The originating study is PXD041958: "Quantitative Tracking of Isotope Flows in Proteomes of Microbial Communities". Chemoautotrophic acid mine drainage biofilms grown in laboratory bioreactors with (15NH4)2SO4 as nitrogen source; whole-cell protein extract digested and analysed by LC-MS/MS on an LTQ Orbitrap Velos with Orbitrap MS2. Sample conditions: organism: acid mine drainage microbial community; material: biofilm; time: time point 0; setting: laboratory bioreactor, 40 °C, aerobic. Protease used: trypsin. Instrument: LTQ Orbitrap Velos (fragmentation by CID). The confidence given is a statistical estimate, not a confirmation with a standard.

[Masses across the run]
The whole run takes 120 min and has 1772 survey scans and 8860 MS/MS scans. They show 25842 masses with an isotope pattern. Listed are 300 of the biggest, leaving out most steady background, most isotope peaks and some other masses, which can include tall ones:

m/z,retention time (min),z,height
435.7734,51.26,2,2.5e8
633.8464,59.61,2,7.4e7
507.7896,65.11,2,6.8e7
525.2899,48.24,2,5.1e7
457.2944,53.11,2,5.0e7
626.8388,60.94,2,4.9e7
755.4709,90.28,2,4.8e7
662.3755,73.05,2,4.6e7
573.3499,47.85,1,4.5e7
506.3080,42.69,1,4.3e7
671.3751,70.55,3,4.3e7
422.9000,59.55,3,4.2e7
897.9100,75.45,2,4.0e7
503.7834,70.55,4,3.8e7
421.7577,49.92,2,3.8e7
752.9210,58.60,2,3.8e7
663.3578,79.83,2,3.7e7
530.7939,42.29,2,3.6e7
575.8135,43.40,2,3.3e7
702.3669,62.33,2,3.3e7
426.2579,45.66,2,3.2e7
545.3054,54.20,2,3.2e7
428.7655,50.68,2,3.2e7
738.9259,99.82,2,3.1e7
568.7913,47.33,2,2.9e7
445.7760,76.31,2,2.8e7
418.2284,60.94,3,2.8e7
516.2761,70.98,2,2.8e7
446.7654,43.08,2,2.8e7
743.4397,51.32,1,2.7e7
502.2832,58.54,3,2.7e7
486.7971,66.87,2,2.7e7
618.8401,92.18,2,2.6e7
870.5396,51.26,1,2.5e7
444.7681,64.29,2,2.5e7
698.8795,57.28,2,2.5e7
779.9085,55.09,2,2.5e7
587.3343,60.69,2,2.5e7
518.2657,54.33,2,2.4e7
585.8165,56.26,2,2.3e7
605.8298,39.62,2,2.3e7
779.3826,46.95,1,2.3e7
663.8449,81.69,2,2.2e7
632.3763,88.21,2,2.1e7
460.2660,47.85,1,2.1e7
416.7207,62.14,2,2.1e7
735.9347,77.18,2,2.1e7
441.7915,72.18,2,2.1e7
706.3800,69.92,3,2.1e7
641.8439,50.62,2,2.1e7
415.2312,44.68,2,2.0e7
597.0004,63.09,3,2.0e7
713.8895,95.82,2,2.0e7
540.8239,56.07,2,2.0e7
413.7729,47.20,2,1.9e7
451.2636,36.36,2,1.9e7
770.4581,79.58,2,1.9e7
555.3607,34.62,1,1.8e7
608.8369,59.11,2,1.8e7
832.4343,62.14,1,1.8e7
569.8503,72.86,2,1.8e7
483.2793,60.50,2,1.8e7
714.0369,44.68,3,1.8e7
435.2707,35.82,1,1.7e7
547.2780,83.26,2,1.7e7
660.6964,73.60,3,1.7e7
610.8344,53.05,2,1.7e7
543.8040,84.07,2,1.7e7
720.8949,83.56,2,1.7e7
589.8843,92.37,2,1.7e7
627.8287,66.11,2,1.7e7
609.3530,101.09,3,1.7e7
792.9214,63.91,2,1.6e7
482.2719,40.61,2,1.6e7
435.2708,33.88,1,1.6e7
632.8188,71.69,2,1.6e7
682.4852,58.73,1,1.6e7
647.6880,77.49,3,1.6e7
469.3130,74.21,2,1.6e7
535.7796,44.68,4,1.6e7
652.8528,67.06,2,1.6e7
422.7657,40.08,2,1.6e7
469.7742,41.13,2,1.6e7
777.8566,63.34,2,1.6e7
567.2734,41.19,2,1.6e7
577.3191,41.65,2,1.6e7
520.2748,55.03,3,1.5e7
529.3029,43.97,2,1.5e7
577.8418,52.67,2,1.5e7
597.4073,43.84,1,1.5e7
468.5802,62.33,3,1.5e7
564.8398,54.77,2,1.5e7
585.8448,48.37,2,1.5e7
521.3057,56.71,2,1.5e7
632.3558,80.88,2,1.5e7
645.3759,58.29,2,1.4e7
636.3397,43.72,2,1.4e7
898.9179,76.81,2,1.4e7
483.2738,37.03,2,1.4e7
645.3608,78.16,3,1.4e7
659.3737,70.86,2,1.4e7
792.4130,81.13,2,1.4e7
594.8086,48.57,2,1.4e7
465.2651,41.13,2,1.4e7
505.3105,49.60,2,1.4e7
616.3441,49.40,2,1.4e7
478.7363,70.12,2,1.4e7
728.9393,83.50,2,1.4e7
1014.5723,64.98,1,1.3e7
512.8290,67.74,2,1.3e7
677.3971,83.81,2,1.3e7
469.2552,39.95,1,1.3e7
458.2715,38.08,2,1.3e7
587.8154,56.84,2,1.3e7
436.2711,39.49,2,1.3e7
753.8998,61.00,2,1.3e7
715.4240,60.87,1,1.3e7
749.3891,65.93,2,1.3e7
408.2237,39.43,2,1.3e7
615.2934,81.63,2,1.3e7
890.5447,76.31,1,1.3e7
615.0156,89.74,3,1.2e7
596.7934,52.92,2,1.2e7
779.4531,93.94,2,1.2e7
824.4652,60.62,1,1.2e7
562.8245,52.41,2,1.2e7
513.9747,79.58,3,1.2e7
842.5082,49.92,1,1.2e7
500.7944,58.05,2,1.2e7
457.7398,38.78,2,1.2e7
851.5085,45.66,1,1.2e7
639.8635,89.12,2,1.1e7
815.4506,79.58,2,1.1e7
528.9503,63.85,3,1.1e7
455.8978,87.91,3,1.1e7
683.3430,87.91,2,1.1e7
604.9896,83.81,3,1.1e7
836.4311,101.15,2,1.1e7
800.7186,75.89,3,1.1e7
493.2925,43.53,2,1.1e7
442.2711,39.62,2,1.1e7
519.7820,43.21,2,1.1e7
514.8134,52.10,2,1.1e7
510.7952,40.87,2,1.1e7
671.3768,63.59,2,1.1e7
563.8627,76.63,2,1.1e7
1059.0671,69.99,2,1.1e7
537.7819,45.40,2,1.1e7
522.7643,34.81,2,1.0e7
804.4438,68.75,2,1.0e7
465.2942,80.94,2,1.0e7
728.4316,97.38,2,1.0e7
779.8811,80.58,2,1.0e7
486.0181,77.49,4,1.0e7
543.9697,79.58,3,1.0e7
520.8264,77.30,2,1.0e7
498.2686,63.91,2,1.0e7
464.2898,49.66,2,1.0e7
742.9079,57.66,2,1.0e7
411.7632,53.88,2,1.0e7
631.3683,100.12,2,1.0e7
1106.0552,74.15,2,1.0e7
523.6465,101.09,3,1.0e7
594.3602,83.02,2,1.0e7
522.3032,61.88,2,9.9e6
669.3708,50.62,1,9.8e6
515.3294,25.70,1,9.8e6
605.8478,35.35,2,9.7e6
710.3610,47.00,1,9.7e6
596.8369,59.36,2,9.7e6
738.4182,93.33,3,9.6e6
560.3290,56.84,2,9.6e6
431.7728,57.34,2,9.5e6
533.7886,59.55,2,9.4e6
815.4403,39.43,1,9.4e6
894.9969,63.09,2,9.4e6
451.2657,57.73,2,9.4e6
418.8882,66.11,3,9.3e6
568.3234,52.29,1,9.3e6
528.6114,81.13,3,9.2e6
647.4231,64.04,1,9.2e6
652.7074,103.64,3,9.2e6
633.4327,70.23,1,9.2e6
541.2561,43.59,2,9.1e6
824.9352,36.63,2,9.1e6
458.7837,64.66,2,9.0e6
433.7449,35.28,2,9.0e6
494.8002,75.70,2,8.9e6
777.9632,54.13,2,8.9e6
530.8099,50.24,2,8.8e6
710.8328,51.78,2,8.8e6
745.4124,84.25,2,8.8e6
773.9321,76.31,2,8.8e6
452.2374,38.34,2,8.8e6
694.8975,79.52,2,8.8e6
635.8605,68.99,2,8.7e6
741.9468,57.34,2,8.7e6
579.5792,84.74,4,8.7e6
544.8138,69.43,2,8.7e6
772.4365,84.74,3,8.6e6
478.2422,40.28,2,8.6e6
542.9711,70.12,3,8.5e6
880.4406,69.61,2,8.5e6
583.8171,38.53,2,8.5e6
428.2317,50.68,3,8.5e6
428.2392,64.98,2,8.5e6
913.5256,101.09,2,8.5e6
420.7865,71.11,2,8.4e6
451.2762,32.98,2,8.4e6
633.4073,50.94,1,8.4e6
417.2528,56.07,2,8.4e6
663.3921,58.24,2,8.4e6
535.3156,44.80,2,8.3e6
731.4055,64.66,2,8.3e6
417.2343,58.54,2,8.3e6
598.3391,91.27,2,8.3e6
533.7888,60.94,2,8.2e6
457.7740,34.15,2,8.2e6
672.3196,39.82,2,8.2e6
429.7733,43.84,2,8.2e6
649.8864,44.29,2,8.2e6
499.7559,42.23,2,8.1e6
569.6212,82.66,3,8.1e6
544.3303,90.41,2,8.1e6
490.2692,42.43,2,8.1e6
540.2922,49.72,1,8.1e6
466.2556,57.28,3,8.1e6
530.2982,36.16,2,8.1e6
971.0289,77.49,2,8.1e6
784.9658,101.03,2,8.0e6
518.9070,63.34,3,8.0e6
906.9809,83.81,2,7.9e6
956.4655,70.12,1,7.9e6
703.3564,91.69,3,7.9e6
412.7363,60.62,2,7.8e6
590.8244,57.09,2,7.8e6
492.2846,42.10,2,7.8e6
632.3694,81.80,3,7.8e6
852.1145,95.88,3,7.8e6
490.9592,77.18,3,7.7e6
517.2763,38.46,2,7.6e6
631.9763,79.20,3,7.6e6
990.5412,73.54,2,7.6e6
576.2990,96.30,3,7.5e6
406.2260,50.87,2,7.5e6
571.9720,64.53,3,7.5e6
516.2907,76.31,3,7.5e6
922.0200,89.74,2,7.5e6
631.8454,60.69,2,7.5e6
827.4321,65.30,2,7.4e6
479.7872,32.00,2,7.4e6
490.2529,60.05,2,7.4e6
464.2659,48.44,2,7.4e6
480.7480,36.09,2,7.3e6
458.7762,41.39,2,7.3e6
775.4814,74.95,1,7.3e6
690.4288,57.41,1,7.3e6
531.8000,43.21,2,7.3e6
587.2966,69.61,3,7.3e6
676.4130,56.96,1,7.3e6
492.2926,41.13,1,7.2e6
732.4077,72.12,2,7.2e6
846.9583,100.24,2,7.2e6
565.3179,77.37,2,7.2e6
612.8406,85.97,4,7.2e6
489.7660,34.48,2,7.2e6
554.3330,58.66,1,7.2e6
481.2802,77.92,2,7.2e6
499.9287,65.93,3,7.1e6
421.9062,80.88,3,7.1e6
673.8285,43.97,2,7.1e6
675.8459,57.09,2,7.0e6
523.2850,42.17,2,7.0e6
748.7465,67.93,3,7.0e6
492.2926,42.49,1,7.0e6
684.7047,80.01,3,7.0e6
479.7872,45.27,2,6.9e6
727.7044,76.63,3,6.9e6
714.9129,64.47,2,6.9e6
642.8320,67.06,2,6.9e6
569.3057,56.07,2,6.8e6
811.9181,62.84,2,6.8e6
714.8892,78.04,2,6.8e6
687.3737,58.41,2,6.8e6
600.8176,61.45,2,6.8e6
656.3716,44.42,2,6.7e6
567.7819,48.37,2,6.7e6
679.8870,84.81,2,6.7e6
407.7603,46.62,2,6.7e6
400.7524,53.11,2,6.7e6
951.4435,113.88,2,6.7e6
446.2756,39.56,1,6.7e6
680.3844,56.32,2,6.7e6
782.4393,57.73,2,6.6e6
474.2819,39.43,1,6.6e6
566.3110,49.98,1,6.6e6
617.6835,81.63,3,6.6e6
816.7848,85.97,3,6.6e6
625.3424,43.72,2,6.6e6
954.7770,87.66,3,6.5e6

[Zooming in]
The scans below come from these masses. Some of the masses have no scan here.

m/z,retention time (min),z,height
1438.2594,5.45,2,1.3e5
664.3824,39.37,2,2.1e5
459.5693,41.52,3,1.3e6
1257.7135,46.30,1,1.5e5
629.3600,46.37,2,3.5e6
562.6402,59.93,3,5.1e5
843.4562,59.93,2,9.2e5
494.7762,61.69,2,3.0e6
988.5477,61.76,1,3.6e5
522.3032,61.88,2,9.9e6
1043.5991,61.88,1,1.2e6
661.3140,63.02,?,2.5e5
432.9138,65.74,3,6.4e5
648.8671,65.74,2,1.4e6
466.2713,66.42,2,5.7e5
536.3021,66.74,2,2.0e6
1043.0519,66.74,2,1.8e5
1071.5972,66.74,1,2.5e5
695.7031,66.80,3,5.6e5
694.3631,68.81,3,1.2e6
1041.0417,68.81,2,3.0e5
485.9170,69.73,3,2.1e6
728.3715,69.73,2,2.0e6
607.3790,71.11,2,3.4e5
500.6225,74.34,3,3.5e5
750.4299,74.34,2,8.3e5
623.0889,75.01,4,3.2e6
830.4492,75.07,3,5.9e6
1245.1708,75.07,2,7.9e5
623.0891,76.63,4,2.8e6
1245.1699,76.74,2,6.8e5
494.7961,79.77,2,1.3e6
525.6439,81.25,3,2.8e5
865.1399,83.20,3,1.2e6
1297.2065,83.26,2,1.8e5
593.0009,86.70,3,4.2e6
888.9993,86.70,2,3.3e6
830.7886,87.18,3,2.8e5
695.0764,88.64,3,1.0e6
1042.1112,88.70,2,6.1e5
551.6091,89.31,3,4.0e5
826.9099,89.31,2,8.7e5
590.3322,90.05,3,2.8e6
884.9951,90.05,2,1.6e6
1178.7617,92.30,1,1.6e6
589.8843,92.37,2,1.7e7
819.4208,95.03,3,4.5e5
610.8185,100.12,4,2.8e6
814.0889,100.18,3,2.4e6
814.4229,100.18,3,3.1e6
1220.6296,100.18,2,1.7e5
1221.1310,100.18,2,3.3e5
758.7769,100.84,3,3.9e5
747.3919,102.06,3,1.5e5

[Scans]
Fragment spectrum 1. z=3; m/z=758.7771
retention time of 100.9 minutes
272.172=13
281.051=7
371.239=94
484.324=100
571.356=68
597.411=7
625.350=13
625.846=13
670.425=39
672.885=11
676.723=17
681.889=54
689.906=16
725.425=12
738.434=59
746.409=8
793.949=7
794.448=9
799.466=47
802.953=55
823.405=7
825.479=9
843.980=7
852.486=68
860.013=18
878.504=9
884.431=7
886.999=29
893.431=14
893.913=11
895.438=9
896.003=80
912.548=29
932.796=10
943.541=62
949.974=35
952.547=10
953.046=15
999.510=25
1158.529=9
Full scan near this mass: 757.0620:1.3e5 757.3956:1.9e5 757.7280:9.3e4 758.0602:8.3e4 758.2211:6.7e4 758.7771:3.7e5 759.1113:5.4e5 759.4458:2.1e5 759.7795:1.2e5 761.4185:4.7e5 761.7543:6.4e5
Putative IDs:
* EALEILRAPQQILEVSLPVR - 0.99
Explained peaks:
y3 +PVR 371.239
y4 +L 484.324
y5 +S 571.356
y6 +V 670.425
y7 +E 799.466
y8 +L 912.548
y12²⁺ 689.906
y13²⁺ +A 725.425
y15²⁺ +LR 860.013
b7 825.479
b11²⁺ 625.350
b12²⁺ +I 681.889
b13²⁺ +L 738.434
b14²⁺ +E 802.953
b15²⁺ +V 852.486
b16²⁺ +S 896.003
b17²⁺ +L 952.547
b8-H2O 878.504
b12-H2O²⁺ 672.885
b14-H2O²⁺ 793.949
b15-NH3²⁺ 843.980
b16-H2O²⁺ 886.999
b17-H2O²⁺ 943.541
b11²⁺ 13C 625.846
b14-H2O²⁺ 13C 794.448
b17²⁺ 13C 953.046

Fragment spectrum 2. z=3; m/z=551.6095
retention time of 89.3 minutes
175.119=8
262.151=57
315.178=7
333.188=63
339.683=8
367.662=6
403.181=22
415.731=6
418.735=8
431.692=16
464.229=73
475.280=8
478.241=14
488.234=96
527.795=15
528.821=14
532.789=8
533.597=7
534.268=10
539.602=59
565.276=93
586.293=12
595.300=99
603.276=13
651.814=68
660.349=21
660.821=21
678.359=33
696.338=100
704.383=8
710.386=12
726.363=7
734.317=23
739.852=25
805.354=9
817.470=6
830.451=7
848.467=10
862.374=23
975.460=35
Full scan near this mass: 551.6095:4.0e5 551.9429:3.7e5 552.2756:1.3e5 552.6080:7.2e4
Putative IDs:
* PSSPYAMAGLLTMASR - 0.99
Explained peaks:
y1 +R 175.119
y2 +S 262.151
y3 +A 333.188
y4 +M 464.229
y5 +T 565.276
y6 +L 678.359
y6²⁺ 339.683
y8 +GL 848.467
b6 603.276
b7 +M 734.317
b8 +A 805.354
b9 +G 862.374
b10 +L 975.460
y3-H2O 315.178
y6-H2O 660.349
y8-H2O 830.451
y8-H2O²⁺ 415.731

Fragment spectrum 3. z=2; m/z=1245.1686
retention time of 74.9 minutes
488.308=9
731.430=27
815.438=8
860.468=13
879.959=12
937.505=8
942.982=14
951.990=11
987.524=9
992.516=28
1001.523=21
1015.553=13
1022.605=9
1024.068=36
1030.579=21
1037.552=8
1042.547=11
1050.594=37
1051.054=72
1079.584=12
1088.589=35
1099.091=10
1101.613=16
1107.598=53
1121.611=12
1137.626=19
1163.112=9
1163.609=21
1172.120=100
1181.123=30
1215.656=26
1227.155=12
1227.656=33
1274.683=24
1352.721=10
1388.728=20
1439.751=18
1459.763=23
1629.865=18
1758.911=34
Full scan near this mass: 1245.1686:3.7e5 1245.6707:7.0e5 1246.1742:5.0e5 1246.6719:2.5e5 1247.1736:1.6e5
Putative IDs:
* ALEEPLRQISHNAGLEGSVVLQ[Deamidated]K - 0.99
Explained peaks:
y4 488.308
y7 +GSV 731.430
y8 +E 860.468
y10 +GL 1030.579
y11 +A 1101.613
y12 +N 1215.656
y13 +H 1352.721
y14 +S 1439.751
y19²⁺ 1024.068
y20²⁺ +E 1088.589
b8 937.505
b9 +I 1050.594
b10 +S 1137.626
b11 +H 1274.683
b12 +N 1388.728
b13 +A 1459.763
b15 +GL 1629.865
b15²⁺ 815.438
b16 +E 1758.911
b16²⁺ 879.959
b18²⁺ +GS 951.990
b19²⁺ +V 1001.523
b20²⁺ +V 1051.054
b21²⁺ +L 1107.598
b22²⁺ +Q[Deamidated] 1172.120
y19-NH3²⁺ 1015.553
y20-H2O²⁺ 1079.584
b18-H2O²⁺ 942.982
b19-H2O²⁺ 992.516
b20-NH3²⁺ 1042.547
b21-NH3²⁺ 1099.091
b22-H2O²⁺ 1163.112
b22-NH3²⁺ 1163.609
a9 1022.605

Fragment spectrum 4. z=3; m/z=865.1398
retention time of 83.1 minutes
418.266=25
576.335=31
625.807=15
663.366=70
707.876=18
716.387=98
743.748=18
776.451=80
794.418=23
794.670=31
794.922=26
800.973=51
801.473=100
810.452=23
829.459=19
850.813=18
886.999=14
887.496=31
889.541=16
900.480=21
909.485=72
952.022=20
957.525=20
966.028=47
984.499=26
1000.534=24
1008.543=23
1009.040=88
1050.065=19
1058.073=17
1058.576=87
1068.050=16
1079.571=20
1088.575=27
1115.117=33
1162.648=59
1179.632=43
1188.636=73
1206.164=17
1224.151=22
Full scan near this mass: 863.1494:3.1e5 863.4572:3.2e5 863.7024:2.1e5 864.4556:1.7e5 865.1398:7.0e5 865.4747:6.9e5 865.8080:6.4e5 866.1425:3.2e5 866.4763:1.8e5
Putative IDs:
* ADIITVHTPLTPETTNLISSASIAK - 0.90
Explained peaks:
y4 418.266
y6 +SA 576.335
y7 +S 663.366
y8 +I 776.451
y9 +L 889.541
y14²⁺ 716.387
b11 1162.648
b17²⁺ 909.485
b18²⁺ +I 966.028
b21²⁺ +SSA 1088.575
b23²⁺ +SI 1188.636
b24²⁺ +A 1224.151
y14-NH3²⁺ 707.876
b17-H2O²⁺ 900.480
b19-H2O²⁺ 1000.534
b21-H2O²⁺ 1079.571
b23-H2O²⁺ 1179.632

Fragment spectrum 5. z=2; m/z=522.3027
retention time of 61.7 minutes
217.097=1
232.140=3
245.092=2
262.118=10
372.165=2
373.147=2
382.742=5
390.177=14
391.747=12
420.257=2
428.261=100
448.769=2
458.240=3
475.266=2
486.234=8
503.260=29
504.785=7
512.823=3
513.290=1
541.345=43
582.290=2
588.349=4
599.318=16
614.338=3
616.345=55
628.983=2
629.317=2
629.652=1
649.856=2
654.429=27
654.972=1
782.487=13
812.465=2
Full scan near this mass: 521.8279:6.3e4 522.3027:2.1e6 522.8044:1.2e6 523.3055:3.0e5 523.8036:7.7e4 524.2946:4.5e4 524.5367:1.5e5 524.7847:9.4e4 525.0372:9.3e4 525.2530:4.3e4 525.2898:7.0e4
Putative IDs:
* FNQIIPVGR - 0.99
Explained peaks:
y2 +GR 232.140
y4 +PV 428.261
y5 +I 541.345
y6 +I 654.429
y7 +Q 782.487
y7²⁺ 391.747
y8²⁺ +N 448.769
b2 +FN 262.118
b3 +Q 390.177
b4 +I 503.260
b5 +I 616.345
b7 +PV 812.465
b2-NH3 245.092
b3-H2O 372.165
b3-NH3 373.147
b4-NH3 486.234
b5-NH3 599.318
a4 475.266
a5 588.349

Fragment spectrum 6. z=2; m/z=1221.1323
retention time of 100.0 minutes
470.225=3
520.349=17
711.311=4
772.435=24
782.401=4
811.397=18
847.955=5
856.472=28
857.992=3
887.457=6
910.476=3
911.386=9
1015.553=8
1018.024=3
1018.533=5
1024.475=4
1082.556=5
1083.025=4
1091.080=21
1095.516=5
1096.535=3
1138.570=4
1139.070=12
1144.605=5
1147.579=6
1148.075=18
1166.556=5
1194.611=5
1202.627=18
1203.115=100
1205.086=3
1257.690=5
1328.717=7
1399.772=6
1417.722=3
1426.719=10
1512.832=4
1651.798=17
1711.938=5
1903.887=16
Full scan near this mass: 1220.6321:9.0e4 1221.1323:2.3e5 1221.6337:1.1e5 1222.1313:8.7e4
Putative IDs:
* QMPGSLDQALAALEKDHDFLLK with an M+1 precursor - 0.99
Explained peaks:
y4 520.349
y6 +HD 772.435
y7 +D 887.457
y8 +K 1015.553
y9 +E 1144.605
y10 +L 1257.690
y11 +A 1328.717
y12 +A 1399.772
y13 +L 1512.832
y15 +QA 1711.938
y15²⁺ 856.472
y20²⁺ 1091.080
b21²⁺ 1147.579
y15-NH3²⁺ 847.955
y20-NH3²⁺ 1082.556
y21-NH3²⁺ 1148.075
b7-H2O 711.311
b9-NH3 911.386
b10-NH3 1024.475
b11-NH3 1095.516
b12-NH3 1166.556
b16-NH3 1651.798
b18-NH3 1903.887
b21-H2O²⁺ 1138.570
b21-NH3²⁺ 1139.070
int PGSLD 470.225

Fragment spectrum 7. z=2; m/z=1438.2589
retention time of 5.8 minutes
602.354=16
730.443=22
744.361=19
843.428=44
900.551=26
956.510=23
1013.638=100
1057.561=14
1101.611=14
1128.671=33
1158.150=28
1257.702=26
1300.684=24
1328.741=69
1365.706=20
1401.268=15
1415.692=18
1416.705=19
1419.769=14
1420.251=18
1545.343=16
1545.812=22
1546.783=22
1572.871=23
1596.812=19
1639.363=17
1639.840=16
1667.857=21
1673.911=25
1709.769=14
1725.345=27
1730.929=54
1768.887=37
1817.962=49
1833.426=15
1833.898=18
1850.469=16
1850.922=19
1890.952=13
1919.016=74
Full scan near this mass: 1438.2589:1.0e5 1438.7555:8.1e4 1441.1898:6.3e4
Putative IDs: none found

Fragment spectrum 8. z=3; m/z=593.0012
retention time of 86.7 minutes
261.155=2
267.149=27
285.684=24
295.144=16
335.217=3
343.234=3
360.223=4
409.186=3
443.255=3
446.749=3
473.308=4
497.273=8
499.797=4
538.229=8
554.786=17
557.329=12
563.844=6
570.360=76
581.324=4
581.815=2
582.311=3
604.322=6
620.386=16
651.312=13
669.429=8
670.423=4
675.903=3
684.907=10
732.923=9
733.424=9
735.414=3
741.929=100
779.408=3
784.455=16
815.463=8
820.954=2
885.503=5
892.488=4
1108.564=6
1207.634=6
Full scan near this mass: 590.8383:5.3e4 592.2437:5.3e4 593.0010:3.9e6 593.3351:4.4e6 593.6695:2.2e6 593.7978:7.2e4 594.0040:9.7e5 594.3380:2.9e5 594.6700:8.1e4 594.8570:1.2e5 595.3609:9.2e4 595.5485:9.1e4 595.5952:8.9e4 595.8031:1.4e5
Putative IDs:
* FFNEIKLTDVPLVGGK - 0.99
Explained peaks:
y3 +GGK 261.155
y4 +V 360.223
y5 +L 473.308
y6 +P 570.360
y6²⁺ 285.684
y7 +V 669.429
y7²⁺ 335.217
y8 +D 784.455
y9 +T 885.503
y9²⁺ 443.255
y10²⁺ +L 499.797
y11²⁺ +K 563.844
y12²⁺ +I 620.386
y13²⁺ +E 684.907
y14²⁺ +N 741.929
y15²⁺ +F 815.463
b2 +FF 295.144
b3 +N 409.186
b4 +E 538.229
b5 +I 651.312
b6 +K 779.408
b7 +L 892.488
b7²⁺ 446.749
b8²⁺ +T 497.273
b9 +D 1108.564
b9²⁺ 554.786
b10 +V 1207.634
b10²⁺ 604.322
y13-H2O²⁺ 675.903
y14-H2O²⁺ 732.923
a2 267.149
int KLT 343.234
y14-H2O²⁺ 13C 733.424

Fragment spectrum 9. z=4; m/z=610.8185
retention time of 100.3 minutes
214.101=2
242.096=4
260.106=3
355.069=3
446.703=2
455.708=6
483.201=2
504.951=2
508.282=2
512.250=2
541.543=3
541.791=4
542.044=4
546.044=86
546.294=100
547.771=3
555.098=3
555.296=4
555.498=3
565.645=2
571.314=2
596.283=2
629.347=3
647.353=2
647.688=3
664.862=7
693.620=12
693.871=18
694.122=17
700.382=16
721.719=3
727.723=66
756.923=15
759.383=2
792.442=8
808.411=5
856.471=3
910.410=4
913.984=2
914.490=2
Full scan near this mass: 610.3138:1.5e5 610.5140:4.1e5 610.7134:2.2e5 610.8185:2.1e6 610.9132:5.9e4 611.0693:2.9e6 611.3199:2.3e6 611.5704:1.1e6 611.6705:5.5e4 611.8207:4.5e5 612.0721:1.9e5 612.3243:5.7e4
Putative IDs:
* QMPGSLDQALAALEKDHDFLLK - 0.90
Explained peaks:
y8²⁺ 508.282
y10²⁺ +LE 629.347
y11²⁺ +A 664.862
y12²⁺ +A 700.382
y13²⁺ +L 756.923
y13³⁺ 504.951
y14²⁺ +A 792.442
y15²⁺ +Q 856.471
y15³⁺ 571.314
y16²⁺ +D 913.984
y17³⁺ +L 647.353
y20³⁺ +PGS 727.723
y20⁴⁺ 546.044
b2 +QM 260.106
b2-H2O 242.096
b5-H2O 483.201
b6-H2O 596.283
b9-H2O 910.410
y20⁴⁺ 13C 546.294
y17³⁺ 13C 647.688
y16²⁺ 13C 914.490

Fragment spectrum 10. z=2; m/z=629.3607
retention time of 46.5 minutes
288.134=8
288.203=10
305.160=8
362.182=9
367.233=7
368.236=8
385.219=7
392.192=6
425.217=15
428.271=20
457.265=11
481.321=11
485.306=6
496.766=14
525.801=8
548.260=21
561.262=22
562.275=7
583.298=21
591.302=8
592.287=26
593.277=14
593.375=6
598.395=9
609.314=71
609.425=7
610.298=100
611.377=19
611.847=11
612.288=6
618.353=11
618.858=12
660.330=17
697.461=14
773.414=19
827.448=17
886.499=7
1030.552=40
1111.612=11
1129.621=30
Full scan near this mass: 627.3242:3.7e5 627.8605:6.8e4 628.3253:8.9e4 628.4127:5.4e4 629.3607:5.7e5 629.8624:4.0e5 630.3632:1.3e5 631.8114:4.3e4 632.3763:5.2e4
Putative IDs:
* KVGSLLVNQGDK - 0.99
Explained peaks:
y5 561.262
y6 +V 660.330
y7 +L 773.414
y8 +L 886.499
y10 +GS 1030.552
y11 +V 1129.621
b5 485.306
b6 +L 598.395
b7 +V 697.461
b11 1111.612

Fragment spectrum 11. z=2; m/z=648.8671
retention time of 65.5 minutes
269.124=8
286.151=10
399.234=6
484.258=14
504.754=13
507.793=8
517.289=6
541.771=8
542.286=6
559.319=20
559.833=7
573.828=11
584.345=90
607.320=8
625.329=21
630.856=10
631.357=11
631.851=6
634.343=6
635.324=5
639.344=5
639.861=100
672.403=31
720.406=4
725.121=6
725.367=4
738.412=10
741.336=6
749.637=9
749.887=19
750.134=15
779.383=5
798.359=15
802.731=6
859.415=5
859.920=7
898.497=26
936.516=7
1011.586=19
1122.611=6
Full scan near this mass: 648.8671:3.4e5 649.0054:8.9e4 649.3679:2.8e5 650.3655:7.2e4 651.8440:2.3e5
Putative IDs:
* ERLPEIPSLSR - 0.99
Explained peaks:
y5 559.319
y6 +I 672.403
y8 +PE 898.497
y9 +L 1011.586
y10²⁺ +R 584.345
b2 +ER 286.151
b3 +L 399.234
b5 +PE 625.329
b6 +I 738.412
b10 1122.611
b2-NH3 269.124
b5-H2O 607.320
b6-H2O 720.406
p-H2O²⁺ 639.861

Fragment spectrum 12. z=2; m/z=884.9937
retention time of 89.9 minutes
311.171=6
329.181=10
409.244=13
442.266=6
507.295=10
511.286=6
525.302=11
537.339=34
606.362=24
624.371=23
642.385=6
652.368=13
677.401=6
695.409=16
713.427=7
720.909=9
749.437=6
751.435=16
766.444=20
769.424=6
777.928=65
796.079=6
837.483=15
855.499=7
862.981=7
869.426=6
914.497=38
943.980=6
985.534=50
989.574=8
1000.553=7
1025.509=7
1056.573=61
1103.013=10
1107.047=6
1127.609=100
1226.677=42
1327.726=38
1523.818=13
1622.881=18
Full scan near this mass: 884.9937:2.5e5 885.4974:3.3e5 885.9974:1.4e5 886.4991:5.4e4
Putative IDs:
* TINLTVAAAYVDKYVK - 0.99
Explained peaks:
y3 +YVK 409.244
y4 +K 537.339
y5 +D 652.368
y6 +V 751.435
y7 +Y 914.497
y8 +A 985.534
y9 +A 1056.573
y10 +A 1127.609
y11 +V 1226.677
y12 +T 1327.726
y13²⁺ +L 720.909
y14²⁺ +N 777.928
b3 +TIN 329.181
b4 +L 442.266
b6 +TV 642.385
b9 +AAA 855.499
b14 1523.818
b15 +V 1622.881
y14-NH3²⁺ 769.424
b3-H2O 311.171
b5-H2O 525.302
b6-H2O 624.371
b7-H2O 695.409
b8-H2O 766.444
b9-H2O 837.483
b10-H2O 1000.553

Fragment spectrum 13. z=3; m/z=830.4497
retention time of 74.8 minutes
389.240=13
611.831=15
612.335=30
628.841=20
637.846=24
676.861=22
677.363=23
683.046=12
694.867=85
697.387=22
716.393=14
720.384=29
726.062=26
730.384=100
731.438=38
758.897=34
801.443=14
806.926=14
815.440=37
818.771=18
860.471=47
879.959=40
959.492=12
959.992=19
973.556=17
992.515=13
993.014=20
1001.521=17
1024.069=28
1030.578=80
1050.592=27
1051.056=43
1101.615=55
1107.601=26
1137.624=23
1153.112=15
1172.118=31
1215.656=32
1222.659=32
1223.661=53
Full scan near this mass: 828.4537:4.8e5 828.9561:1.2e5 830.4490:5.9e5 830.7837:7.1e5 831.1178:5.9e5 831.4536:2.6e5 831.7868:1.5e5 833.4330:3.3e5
Same neutral mass as scan 3, at another charge and at about the same time. Shared peaks include that scan's b20²⁺, b21²⁺, b22²⁺, y8, y10, y11, y12 and y19²⁺.
Putative IDs:
* ALEEPLRQISHNAGLEGSVVLQ[Deamidated]K - 0.98
Explained peaks:
y3 +LQ[Deamidated]K 389.240
y8 860.471
y9 +L 973.556
y10 +G 1030.578
y11 +A 1101.615
y12 +N 1215.656
y13²⁺ +H 676.861
y14²⁺ +S 720.384
y19²⁺ 1024.069
y20³⁺ +E 726.062
y21²⁺ +E 1153.112
b9 1050.592
b10 +S 1137.624
b11²⁺ +H 637.846
b12²⁺ +N 694.867
b13²⁺ +A 730.384
b14²⁺ +G 758.897
b15²⁺ +L 815.440
b16²⁺ +E 879.959
b19²⁺ +GSV 1001.521
b20²⁺ +V 1051.056
b21²⁺ +L 1107.601
b22²⁺ +Q[Deamidated] 1172.118
b11-H2O²⁺ 628.841
b15-NH3²⁺ 806.926
b19-H2O²⁺ 992.515
b19-NH3²⁺ 993.014
y13²⁺ 13C 677.363

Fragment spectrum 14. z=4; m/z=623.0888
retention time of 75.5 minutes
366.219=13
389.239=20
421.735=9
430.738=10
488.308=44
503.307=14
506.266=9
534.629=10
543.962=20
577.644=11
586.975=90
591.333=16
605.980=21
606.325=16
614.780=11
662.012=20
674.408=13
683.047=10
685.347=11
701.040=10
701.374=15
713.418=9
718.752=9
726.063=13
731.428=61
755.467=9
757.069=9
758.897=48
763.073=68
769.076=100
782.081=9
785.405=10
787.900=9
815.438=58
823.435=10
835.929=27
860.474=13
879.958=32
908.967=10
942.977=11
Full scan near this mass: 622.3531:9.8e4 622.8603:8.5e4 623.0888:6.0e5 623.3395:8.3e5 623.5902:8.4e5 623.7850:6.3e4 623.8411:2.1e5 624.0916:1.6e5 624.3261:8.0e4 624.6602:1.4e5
Same neutral mass as scan 13, in a different charge state. The peaks in common include that scan's b14²⁺, b15²⁺, b16²⁺, y3, y8 and y20³⁺.
Putative IDs:
* ALEEPLRQISHNAGLEGSVVLQ[Deamidated]K - 0.90
Explained peaks:
y3 +LQ[Deamidated]K 389.239
y4 +V 488.308
y6 +SV 674.408
y7 +G 731.428
y7²⁺ 366.219
y8 +E 860.474
y8²⁺ 430.738
y19³⁺ 683.047
y20³⁺ +E 726.063
y21³⁺ +E 769.076
b14²⁺ 758.897
b14³⁺ 506.266
b15²⁺ +L 815.438
b15³⁺ 543.962
b16²⁺ +E 879.958
b16³⁺ 586.975
b17³⁺ +G 605.980
b20³⁺ +SVV 701.040
y7-H2O 713.418
y8-H2O²⁺ 421.735
b18-H2O²⁺ 942.977
b20³⁺ 13C 701.374

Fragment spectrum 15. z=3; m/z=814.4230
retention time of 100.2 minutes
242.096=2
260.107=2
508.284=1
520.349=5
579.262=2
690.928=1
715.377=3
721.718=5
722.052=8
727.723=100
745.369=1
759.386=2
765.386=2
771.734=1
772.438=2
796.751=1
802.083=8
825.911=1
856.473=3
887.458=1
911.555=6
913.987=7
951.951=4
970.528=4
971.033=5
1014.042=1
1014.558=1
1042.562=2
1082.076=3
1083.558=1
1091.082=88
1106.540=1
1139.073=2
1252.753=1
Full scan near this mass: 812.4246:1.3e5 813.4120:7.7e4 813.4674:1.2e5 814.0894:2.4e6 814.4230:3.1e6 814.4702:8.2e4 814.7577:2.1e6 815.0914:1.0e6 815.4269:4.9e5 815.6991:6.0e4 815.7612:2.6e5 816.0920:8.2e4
Putative IDs:
* QMPGSLDQALAALEKDHDFLLK with an M+1 precursor - 0.90
Explained peaks:
y4 520.349
y6 +HD 772.438
y7 +D 887.458
y8²⁺ +K 508.284
y15²⁺ 856.473
y16²⁺ +D 913.987
y17²⁺ +L 970.528
y18²⁺ +S 1014.042
y19²⁺ +G 1042.562
y20²⁺ +P 1091.082
y20³⁺ 727.723
b2 +QM 260.107
y20-H2O²⁺ 1082.076
b2-H2O 242.096
b16-H2O²⁺ 825.911
b18-H2O²⁺ 951.951
b21-NH3²⁺ 1139.073
y17²⁺ 13C 971.033

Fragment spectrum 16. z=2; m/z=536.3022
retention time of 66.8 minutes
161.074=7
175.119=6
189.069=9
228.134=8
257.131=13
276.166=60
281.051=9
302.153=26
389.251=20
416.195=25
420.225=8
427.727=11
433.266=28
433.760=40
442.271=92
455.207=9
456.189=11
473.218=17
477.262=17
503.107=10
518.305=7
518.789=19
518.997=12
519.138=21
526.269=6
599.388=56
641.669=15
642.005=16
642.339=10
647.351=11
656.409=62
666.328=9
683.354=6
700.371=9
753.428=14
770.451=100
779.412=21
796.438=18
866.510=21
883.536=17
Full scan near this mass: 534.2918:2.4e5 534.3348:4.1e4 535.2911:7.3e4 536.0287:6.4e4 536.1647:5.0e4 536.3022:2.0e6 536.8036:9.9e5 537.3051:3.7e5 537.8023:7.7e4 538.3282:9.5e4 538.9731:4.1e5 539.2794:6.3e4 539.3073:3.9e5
Putative IDs:
* GMINGPLLTR - 0.99
Explained peaks:
y1 +R 175.119
y2 +T 276.166
y3 +L 389.251
y5 +PL 599.388
y6 +G 656.409
y7 +N 770.451
y8 +I 883.536
y8²⁺ 442.271
b2 +GM 189.069
b3 +I 302.153
b4 +N 416.195
b5 +G 473.218
b7 +PL 683.354
b8 +L 796.438
y7-NH3 753.428
y8-NH3 866.510
y8-H2O²⁺ 433.266
y8-NH3²⁺ 433.760
b5-H2O 455.207
b5-NH3 456.189
b7-NH3 666.328
b8-NH3 779.412
a2 161.074
int IN 228.134

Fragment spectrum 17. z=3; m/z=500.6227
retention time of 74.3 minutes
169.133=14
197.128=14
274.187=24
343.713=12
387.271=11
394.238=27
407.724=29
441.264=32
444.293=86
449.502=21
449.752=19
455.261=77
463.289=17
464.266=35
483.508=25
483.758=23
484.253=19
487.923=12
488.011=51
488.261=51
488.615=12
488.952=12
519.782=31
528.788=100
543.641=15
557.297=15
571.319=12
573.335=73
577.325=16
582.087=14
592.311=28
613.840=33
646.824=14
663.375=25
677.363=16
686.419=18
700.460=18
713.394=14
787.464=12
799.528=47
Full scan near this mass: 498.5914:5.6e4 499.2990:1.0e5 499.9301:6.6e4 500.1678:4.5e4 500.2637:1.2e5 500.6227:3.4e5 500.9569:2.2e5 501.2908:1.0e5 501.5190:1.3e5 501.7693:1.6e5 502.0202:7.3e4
Putative IDs:
* RTVGEGLTLEGLVR - 0.99
Explained peaks:
y2 +VR 274.187
y3 +L 387.271
y4 +G 444.293
y5 +E 573.335
y6 +L 686.419
y6²⁺ 343.713
y7 +T 787.464
y7²⁺ 394.238
b7 713.394
b8²⁺ +T 407.724
b9²⁺ +L 464.266
b10²⁺ +E 528.788
b11²⁺ +G 557.297
b12²⁺ +L 613.840
b13²⁺ +V 663.375
b9-H2O²⁺ 455.261
b10-H2O²⁺ 519.782

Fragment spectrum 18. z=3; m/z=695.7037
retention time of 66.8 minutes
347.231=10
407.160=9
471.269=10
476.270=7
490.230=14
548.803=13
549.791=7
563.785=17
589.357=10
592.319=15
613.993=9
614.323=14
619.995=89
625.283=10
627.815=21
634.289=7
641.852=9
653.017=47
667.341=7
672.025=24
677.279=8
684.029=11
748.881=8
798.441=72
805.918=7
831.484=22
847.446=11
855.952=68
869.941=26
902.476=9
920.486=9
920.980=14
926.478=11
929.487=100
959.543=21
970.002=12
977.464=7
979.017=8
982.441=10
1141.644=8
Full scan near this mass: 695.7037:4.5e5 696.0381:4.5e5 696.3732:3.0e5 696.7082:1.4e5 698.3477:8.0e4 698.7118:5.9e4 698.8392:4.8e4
Putative IDs:
* AGVFDGQKVSHQELIELSK - 0.99
Explained peaks:
y3 +LSK 347.231
y4 +E 476.270
y5 +I 589.357
y7 +EL 831.484
y8 +Q 959.543
y9²⁺ +H 548.803
y10²⁺ +S 592.319
y11²⁺ +V 641.852
y14²⁺ +GQK 798.441
y15²⁺ +D 855.952
y16²⁺ +F 929.487
y16³⁺ 619.995
y17²⁺ +V 979.017
y17³⁺ 653.017
y18³⁺ +G 672.025
b5 490.230
b9 902.476
b11²⁺ +SH 563.785
b12²⁺ +Q 627.815
b14²⁺ +EL 748.881
b16²⁺ +IE 869.941
b17²⁺ +L 926.478
b18²⁺ +S 970.002
y8-H2O²⁺ 471.269
y15-NH3²⁺ 847.446
y16-H2O²⁺ 920.486
y16-NH3²⁺ 920.980

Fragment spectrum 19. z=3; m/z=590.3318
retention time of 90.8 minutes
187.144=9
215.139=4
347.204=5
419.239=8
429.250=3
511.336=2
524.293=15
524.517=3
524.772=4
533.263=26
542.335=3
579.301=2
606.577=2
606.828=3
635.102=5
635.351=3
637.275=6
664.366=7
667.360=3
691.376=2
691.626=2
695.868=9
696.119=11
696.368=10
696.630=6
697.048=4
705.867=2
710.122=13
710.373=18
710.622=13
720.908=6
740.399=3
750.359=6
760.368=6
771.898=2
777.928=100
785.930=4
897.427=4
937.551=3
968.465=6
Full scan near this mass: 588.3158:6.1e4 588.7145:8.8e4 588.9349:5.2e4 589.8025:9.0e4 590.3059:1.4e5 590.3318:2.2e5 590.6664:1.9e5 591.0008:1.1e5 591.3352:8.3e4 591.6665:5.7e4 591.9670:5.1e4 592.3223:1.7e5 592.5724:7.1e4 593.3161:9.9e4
Putative IDs:
* TINLTVAAAYVDKYVK - 0.60
* another sequence or form - 0.40
Explained peaks:
y12²⁺ 664.366
y13²⁺ +L 720.908
y14²⁺ +N 777.928
b2 +TI 215.139
y5-NH3 635.351
a2 187.144

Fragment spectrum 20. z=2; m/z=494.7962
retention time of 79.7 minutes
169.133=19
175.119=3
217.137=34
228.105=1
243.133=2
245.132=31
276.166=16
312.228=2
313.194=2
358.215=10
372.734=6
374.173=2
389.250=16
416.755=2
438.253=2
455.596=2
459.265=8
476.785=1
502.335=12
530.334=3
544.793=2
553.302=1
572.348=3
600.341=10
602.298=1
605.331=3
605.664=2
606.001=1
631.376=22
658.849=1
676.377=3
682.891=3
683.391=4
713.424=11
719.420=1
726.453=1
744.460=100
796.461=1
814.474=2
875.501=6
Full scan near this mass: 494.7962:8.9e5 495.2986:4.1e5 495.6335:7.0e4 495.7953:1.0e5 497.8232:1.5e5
Putative IDs:
* IMLEILTR - 0.99
Explained peaks:
y1 +R 175.119
y2 +T 276.166
y3 +L 389.250
y4 +I 502.335
y5 +E 631.376
y6 +L 744.460
y6²⁺ 372.734
y7 +M 875.501
y7²⁺ 438.253
b2 +IM 245.132
b3 +L 358.215
b5 +EI 600.341
b6 +L 713.424
b7 +T 814.474
y6-H2O 726.453
b7-H2O 796.461
a2 217.137
a5 572.348
int LE 243.133
int MLE 374.173

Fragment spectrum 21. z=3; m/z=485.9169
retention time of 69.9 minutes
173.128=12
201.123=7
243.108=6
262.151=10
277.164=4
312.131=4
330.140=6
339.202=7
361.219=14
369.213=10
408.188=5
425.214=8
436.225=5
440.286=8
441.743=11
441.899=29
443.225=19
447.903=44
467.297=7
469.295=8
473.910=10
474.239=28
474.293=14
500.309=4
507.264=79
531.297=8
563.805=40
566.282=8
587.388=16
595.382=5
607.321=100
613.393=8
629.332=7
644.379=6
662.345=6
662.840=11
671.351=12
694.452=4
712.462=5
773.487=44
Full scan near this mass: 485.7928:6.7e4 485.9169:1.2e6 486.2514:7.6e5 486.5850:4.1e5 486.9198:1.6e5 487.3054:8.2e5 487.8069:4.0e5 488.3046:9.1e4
Putative IDs:
* GGQSLMETVVAHAR - 0.90
Explained peaks:
y5²⁺ 277.164
y8²⁺ +ETV 441.743
y9²⁺ +M 507.264
y10²⁺ +L 563.805
y11²⁺ +S 607.321
y12²⁺ +Q 671.351
y12³⁺ 447.903
b3 +GGQ 243.108
b4 +S 330.140
b5 +L 443.225
y12-H2O²⁺ 662.345
y12-NH3²⁺ 662.840
b4-H2O 312.131
b5-H2O 425.214
int SL-CO 173.128
int SL 201.123

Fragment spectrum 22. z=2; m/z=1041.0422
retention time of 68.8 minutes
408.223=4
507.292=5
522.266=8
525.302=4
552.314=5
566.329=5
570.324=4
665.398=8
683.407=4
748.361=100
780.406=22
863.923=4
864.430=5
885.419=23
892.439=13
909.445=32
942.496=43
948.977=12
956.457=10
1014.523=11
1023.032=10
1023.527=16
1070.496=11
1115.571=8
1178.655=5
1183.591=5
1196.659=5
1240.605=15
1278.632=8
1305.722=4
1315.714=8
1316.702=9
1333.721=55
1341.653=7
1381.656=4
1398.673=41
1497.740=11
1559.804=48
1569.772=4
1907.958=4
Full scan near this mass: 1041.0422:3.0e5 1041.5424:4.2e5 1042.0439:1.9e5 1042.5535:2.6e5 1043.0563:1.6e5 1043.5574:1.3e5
Putative IDs:
* LAIGGTAVGTGLNAHPEFAER - 0.99
Explained peaks:
y4 522.266
y6 +PE 748.361
y7 +H 885.419
y8 +A 956.457
y9 +N 1070.496
y10 +L 1183.591
y11 +G 1240.605
y12 +T 1341.653
y13 +G 1398.673
y14 +V 1497.740
y17²⁺ +GTA 863.923
y18²⁺ +G 892.439
y19²⁺ +I 948.977
b8 683.407
b14 1196.659
b15 +H 1333.721
b17 +PE 1559.804
b17²⁺ 780.406
y13-NH3 1381.656
b7-H2O 566.329
b8-H2O 665.398
b14-H2O 1178.655
b15-H2O 1315.714
b15-NH3 1316.702
a15 1305.722
y17²⁺ 13C 864.430

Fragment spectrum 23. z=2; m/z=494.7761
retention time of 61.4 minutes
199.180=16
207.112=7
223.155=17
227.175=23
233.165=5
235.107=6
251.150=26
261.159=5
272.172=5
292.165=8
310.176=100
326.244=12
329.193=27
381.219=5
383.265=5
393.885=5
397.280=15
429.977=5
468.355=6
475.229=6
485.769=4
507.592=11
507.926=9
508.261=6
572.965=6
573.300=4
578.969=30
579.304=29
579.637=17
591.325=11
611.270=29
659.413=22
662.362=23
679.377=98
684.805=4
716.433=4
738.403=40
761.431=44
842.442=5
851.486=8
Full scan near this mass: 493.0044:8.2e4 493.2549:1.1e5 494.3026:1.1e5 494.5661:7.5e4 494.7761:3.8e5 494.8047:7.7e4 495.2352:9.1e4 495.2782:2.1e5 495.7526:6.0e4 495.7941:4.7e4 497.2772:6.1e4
Putative IDs:
* HISLLDYK - 0.98
Explained peaks:
y2 +YK 310.176
y6 738.403
y7 +I 851.486
b2 +HI 251.150
b6 679.377
b7 +Y 842.442
y2-H2O 292.165
a2 223.155
p-H2O²⁺ 485.769
int LL-CO 199.180
int LL 227.175

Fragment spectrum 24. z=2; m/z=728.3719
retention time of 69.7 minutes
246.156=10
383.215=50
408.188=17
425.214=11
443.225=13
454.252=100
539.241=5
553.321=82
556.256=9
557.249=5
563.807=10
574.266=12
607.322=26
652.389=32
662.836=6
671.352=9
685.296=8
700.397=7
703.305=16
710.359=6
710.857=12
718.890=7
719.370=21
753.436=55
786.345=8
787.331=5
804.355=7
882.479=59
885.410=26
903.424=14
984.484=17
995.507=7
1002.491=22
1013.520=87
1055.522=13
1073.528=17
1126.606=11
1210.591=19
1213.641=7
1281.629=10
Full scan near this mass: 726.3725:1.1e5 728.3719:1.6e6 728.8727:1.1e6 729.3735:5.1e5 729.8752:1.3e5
Same neutral mass as scan 21, in a different charge state and at about the same time. Shared peaks include scan 21's b5, y10²⁺, y11²⁺ and y12²⁺.
Putative IDs:
* GGQSLMETVVAHAR - 0.99
Explained peaks:
y2 +AR 246.156
y3 +H 383.215
y4 +A 454.252
y5 +V 553.321
y6 +V 652.389
y7 +T 753.436
y8 +E 882.479
y9 +M 1013.520
y10 +L 1126.606
y10²⁺ 563.807
y11 +S 1213.641
y11²⁺ 607.322
y12²⁺ +Q 671.352
b5 443.225
b6 +M 574.266
b7 +E 703.305
b8 +T 804.355
b9 +V 903.424
b10 +V 1002.491
b11 +A 1073.528
b12 +H 1210.591
b13 +A 1281.629
y9-H2O 995.507
y12-NH3²⁺ 662.836
b5-H2O 425.214
b6-H2O 556.256
b7-H2O 685.296
b8-H2O 786.345
b8-NH3 787.331
b9-H2O 885.410
b10-H2O 984.484
b11-H2O 1055.522
p-H2O²⁺ 719.370

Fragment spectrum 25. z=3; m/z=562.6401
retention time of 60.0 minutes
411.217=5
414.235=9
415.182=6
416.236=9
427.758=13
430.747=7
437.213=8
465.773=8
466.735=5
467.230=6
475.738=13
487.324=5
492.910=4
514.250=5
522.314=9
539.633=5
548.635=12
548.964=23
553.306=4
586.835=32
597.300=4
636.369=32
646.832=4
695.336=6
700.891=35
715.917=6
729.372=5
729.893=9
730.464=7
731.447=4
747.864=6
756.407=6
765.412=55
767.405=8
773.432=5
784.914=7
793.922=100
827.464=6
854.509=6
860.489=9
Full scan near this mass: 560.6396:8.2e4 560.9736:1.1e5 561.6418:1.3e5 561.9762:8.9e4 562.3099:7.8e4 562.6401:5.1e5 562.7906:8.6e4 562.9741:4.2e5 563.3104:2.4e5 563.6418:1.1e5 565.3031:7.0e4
Putative IDs:
* VGEEVEIVGIRETQK - 0.99
Explained peaks:
y7²⁺ 416.236
y8²⁺ +V 465.773
y9²⁺ +I 522.314
y10²⁺ +E 586.835
y11²⁺ +V 636.369
y12²⁺ +E 700.891
y13²⁺ +E 765.412
y14²⁺ +G 793.922
b4 415.182
b5 +V 514.250
y13-H2O²⁺ 756.407
y14-H2O²⁺ 784.914

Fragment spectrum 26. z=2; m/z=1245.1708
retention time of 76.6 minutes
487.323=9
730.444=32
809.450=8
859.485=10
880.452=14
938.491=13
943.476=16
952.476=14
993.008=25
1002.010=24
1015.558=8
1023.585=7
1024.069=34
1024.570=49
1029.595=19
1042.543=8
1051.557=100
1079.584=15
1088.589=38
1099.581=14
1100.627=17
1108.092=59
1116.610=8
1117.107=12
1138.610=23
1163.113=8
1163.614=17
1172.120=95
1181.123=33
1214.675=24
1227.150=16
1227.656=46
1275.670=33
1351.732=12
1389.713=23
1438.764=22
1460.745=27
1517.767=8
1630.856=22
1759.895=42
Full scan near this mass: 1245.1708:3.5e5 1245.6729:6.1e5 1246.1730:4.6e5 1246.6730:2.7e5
The same precursor as scan 3, but 2 min later. A modification may sit on another residue here, which would move the fragments between the two sites. Recurring here: scan 3's b22²⁺, y19²⁺ and y20²⁺.
Putative IDs:
* ALEEPLRQ[Deamidated]ISHNAGLEGSVVLQK - 0.98
Explained peaks:
y4 487.323
y7 +GSV 730.444
y8 +E 859.485
y10 +GL 1029.595
y11 +A 1100.627
y12 +N 1214.675
y13 +H 1351.732
y14 +S 1438.764
y19²⁺ 1024.069
y20²⁺ +E 1088.589
b7 809.450
b8 +Q[Deamidated] 938.491
b10 +IS 1138.610
b11 +H 1275.670
b12 +N 1389.713
b13 +A 1460.745
b14 +G 1517.767
b15 +L 1630.856
b16 +E 1759.895
b16²⁺ 880.452
b18²⁺ +GS 952.476
b19²⁺ +V 1002.010
b20²⁺ +V 1051.557
b21²⁺ +L 1108.092
b22²⁺ +Q 1172.120
y19-NH3²⁺ 1015.558
y20-H2O²⁺ 1079.584
b18-H2O²⁺ 943.476
b19-H2O²⁺ 993.008
b20-H2O²⁺ 1042.543
b21-NH3²⁺ 1099.581
b22-H2O²⁺ 1163.113
b22-NH3²⁺ 1163.614
y19²⁺ 13C 1024.570

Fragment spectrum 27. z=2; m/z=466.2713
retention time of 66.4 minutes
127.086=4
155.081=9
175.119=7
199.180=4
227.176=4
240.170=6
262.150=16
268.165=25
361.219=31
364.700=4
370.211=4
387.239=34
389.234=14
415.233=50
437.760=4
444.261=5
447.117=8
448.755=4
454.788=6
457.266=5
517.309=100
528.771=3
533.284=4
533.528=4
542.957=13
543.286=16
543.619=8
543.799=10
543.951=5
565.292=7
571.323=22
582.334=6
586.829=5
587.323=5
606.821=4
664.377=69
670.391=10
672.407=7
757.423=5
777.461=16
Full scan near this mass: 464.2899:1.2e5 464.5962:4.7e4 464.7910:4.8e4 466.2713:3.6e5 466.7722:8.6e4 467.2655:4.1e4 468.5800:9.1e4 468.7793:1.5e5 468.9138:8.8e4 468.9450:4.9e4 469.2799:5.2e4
Putative IDs:
* GPLFGVVSR - 0.99
Explained peaks:
y1 +R 175.119
y2 +S 262.150
y3 +V 361.219
y5 +GV 517.309
y6 +F 664.377
y7 +L 777.461
y7²⁺ 389.234
y8²⁺ +P 437.760
b2 +GP 155.081
b3 +L 268.165
b4 +F 415.233
b6 +GV 571.323
b7 +V 670.391
b8 +S 757.423
a2 127.086
a3 240.170
a4 387.239
p-H2O²⁺ 457.266

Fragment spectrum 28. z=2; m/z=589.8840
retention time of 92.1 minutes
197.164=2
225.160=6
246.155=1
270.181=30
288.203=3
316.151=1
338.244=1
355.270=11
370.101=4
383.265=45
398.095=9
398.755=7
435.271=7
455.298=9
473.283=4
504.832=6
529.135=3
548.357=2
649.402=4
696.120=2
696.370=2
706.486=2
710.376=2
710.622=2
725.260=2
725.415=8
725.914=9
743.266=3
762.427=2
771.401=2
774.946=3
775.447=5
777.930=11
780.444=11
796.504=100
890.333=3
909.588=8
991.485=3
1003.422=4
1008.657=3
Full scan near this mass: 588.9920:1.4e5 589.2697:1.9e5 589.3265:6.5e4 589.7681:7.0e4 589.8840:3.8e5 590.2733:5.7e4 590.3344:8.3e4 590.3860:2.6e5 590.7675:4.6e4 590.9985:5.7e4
Putative IDs:
* GIVIPIINLAR - 0.99
Explained peaks:
y2 +AR 246.155
y4 +NL 473.283
y7 +PII 796.504
y7²⁺ 398.755
y8 +I 909.588
y8²⁺ 455.298
y9 +V 1008.657
y9²⁺ 504.832
b3 +GIV 270.181
b4 +I 383.265
b7 +PII 706.486
a4 355.270

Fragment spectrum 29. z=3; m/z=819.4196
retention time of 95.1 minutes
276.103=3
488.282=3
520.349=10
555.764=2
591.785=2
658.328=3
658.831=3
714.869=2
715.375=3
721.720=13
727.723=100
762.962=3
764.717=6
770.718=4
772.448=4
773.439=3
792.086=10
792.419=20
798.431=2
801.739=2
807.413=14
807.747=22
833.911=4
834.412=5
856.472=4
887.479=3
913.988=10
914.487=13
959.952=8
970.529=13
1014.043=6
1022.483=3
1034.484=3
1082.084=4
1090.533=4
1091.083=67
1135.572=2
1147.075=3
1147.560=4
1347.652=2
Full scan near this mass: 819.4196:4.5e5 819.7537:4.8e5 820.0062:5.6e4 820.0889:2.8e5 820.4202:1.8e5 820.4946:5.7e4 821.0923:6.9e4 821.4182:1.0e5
Relative to scan 9, the neutral mass is about 15.99 Da heavier. The peaks in common include scan 9's y15²⁺, y16²⁺ and y20³⁺. Moved by the same mass: scan 9's b2 to 276.103.
Putative IDs:
* QM[Oxidation]PGSLDQALAALEKDHDFLLK - 0.90
Explained peaks:
y4 520.349
y6 +HD 772.448
y7 +D 887.479
y15²⁺ 856.472
y16²⁺ +D 913.988
y17²⁺ +L 970.529
y18²⁺ +S 1014.043
y20²⁺ +PG 1091.083
y20³⁺ 727.723
b2 +QM[Oxidation] 276.103
y20-H2O²⁺ 1082.084
b12-CH4SO 1135.572
b16-H2O²⁺ 833.911
b16-NH3²⁺ 834.412
b18-H2O²⁺ 959.952
b20-NH3²⁺ 1090.533
b21-NH3²⁺ 1147.075
y16²⁺ 13C 914.487

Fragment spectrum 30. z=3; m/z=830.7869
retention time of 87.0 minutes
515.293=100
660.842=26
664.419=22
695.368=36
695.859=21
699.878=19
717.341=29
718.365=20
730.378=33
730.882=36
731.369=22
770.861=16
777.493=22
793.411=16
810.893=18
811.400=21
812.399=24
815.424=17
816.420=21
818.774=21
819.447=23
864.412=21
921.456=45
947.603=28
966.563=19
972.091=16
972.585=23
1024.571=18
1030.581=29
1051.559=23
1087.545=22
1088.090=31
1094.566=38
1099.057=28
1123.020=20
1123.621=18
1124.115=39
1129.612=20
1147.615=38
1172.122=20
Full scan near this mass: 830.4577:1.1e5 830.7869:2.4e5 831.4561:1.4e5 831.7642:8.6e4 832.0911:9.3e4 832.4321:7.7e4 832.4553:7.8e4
Putative IDs: unknown

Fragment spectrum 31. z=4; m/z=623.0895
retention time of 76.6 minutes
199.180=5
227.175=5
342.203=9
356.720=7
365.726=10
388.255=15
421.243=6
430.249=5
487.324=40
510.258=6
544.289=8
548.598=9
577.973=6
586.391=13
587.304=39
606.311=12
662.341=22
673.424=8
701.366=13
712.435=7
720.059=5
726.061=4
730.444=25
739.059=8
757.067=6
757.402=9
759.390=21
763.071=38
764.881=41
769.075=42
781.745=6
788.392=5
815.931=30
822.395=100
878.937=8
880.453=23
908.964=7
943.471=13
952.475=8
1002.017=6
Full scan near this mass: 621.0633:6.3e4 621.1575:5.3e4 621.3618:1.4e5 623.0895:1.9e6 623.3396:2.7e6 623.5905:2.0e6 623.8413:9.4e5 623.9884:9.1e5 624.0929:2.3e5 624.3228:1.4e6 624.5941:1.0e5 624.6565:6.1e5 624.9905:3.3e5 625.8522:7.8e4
Putative IDs:
* ALEEPLRQ[Deamidated]ISHNAGLEGSVVLQK - 0.45
* ALEEPLRQISHN[Deamidated]AGLEGSVVLQK - 0.40
These differ only in where the modification sits.
Explained peaks for the leading candidate:
y3 +LQK 388.255
y4 +V 487.324
y5 +V 586.391
y6 +S 673.424
y7 +G 730.444
y7²⁺ 365.726
y8²⁺ +E 430.249
y20³⁺ 726.061
y21³⁺ +E 769.075
b14²⁺ 759.390
b15²⁺ +L 815.931
b15³⁺ 544.289
b16²⁺ +E 880.453
b16³⁺ 587.304
b17²⁺ +G 908.964
b17³⁺ 606.311
b18²⁺ +S 952.475
b19²⁺ +V 1002.017
b20³⁺ +V 701.366
b21³⁺ +L 739.059
b22³⁺ +Q 781.745
y7-H2O 712.435
y7-H2O²⁺ 356.720
y8-H2O²⁺ 421.243
b18-H2O²⁺ 943.471

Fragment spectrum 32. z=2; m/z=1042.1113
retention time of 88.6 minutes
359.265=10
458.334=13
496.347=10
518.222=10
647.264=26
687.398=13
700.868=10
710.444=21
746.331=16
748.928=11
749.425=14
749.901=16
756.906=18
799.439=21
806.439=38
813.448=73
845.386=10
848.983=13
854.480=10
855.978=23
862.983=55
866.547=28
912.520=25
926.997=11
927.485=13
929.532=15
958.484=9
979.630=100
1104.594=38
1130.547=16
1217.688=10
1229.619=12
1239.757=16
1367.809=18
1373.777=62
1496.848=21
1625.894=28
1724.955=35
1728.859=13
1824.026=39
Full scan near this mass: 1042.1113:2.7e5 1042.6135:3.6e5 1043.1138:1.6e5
Putative IDs:
* LLGLVVDRLPYQEEVVIK - 0.99
Explained peaks:
y3 +VIK 359.265
y4 +V 458.334
y9 1104.594
y10 +L 1217.688
y11 +R 1373.777
y11²⁺ 687.398
b5 496.347
b7 +VD 710.444
b8 +R 866.547
b9 +L 979.630
b11 +PY 1239.757
b12 +Q 1367.809
b13 +E 1496.848
b13²⁺ 748.928
b14 +E 1625.894
b14²⁺ 813.448
b15 +V 1724.955
b15²⁺ 862.983
b16 +V 1824.026
b16²⁺ 912.520
int PYQE 518.222
int PYQEE 647.264
int PYQEEV 746.331
b13²⁺ 13C 749.425

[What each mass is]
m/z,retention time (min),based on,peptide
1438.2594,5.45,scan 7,unlabelled
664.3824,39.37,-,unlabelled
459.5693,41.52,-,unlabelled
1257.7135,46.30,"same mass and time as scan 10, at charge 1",KVGSLLVNQGDK
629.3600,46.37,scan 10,KVGSLLVNQGDK
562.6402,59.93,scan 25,VGEEVEIVGIRETQK
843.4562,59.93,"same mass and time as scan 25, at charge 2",VGEEVEIVGIRETQK
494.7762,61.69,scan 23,HISLLDYK
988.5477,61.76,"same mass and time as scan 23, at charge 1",HISLLDYK
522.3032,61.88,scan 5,FNQIIPVGR
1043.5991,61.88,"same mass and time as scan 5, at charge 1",FNQIIPVGR
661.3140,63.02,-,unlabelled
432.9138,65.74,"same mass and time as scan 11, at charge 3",ERLPEIPSLSR
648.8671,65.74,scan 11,ERLPEIPSLSR
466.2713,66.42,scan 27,GPLFGVVSR
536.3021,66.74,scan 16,GMINGPLLTR
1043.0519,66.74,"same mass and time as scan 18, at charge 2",AGVFDGQKVSHQELIELSK
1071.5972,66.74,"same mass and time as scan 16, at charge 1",GMINGPLLTR
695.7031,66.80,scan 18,AGVFDGQKVSHQELIELSK
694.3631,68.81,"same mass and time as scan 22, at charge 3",LAIGGTAVGTGLNAHPEFAER
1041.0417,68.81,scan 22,LAIGGTAVGTGLNAHPEFAER
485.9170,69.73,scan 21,GGQSLMETVVAHAR
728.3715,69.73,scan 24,GGQSLMETVVAHAR
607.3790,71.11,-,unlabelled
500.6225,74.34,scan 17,RTVGEGLTLEGLVR
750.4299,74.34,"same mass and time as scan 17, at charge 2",RTVGEGLTLEGLVR
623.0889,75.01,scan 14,ALEEPLRQISHNAGLEGSVVLQ[Deamidated]K
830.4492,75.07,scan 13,ALEEPLRQISHNAGLEGSVVLQ[Deamidated]K
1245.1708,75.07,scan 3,ALEEPLRQISHNAGLEGSVVLQ[Deamidated]K
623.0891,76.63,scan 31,ALEEPLRQ[Deamidated]ISHNAGLEGSVVLQK (site uncertain)
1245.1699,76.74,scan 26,ALEEPLRQ[Deamidated]ISHNAGLEGSVVLQK
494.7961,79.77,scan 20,IMLEILTR
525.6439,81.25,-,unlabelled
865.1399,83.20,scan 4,ADIITVHTPLTPETTNLISSASIAK
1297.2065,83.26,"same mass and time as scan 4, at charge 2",ADIITVHTPLTPETTNLISSASIAK
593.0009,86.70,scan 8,FFNEIKLTDVPLVGGK
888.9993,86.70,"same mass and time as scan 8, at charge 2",FFNEIKLTDVPLVGGK
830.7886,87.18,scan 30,unlabelled
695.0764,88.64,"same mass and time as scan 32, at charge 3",LLGLVVDRLPYQEEVVIK
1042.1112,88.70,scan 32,LLGLVVDRLPYQEEVVIK
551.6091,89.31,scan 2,PSSPYAMAGLLTMASR
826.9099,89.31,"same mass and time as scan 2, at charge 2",PSSPYAMAGLLTMASR
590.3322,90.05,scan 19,TINLTVAAAYVDKYVK (uncertain)
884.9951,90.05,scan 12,TINLTVAAAYVDKYVK
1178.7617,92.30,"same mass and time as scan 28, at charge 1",GIVIPIINLAR
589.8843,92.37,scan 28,GIVIPIINLAR
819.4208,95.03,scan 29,QM[Oxidation]PGSLDQALAALEKDHDFLLK
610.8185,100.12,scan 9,QMPGSLDQALAALEKDHDFLLK
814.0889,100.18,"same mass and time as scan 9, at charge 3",QMPGSLDQALAALEKDHDFLLK
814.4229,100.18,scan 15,QMPGSLDQALAALEKDHDFLLK with an M+1 precursor
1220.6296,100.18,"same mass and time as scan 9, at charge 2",QMPGSLDQALAALEKDHDFLLK
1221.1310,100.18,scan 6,QMPGSLDQALAALEKDHDFLLK with an M+1 precursor
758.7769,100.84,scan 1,EALEILRAPQQILEVSLPVR
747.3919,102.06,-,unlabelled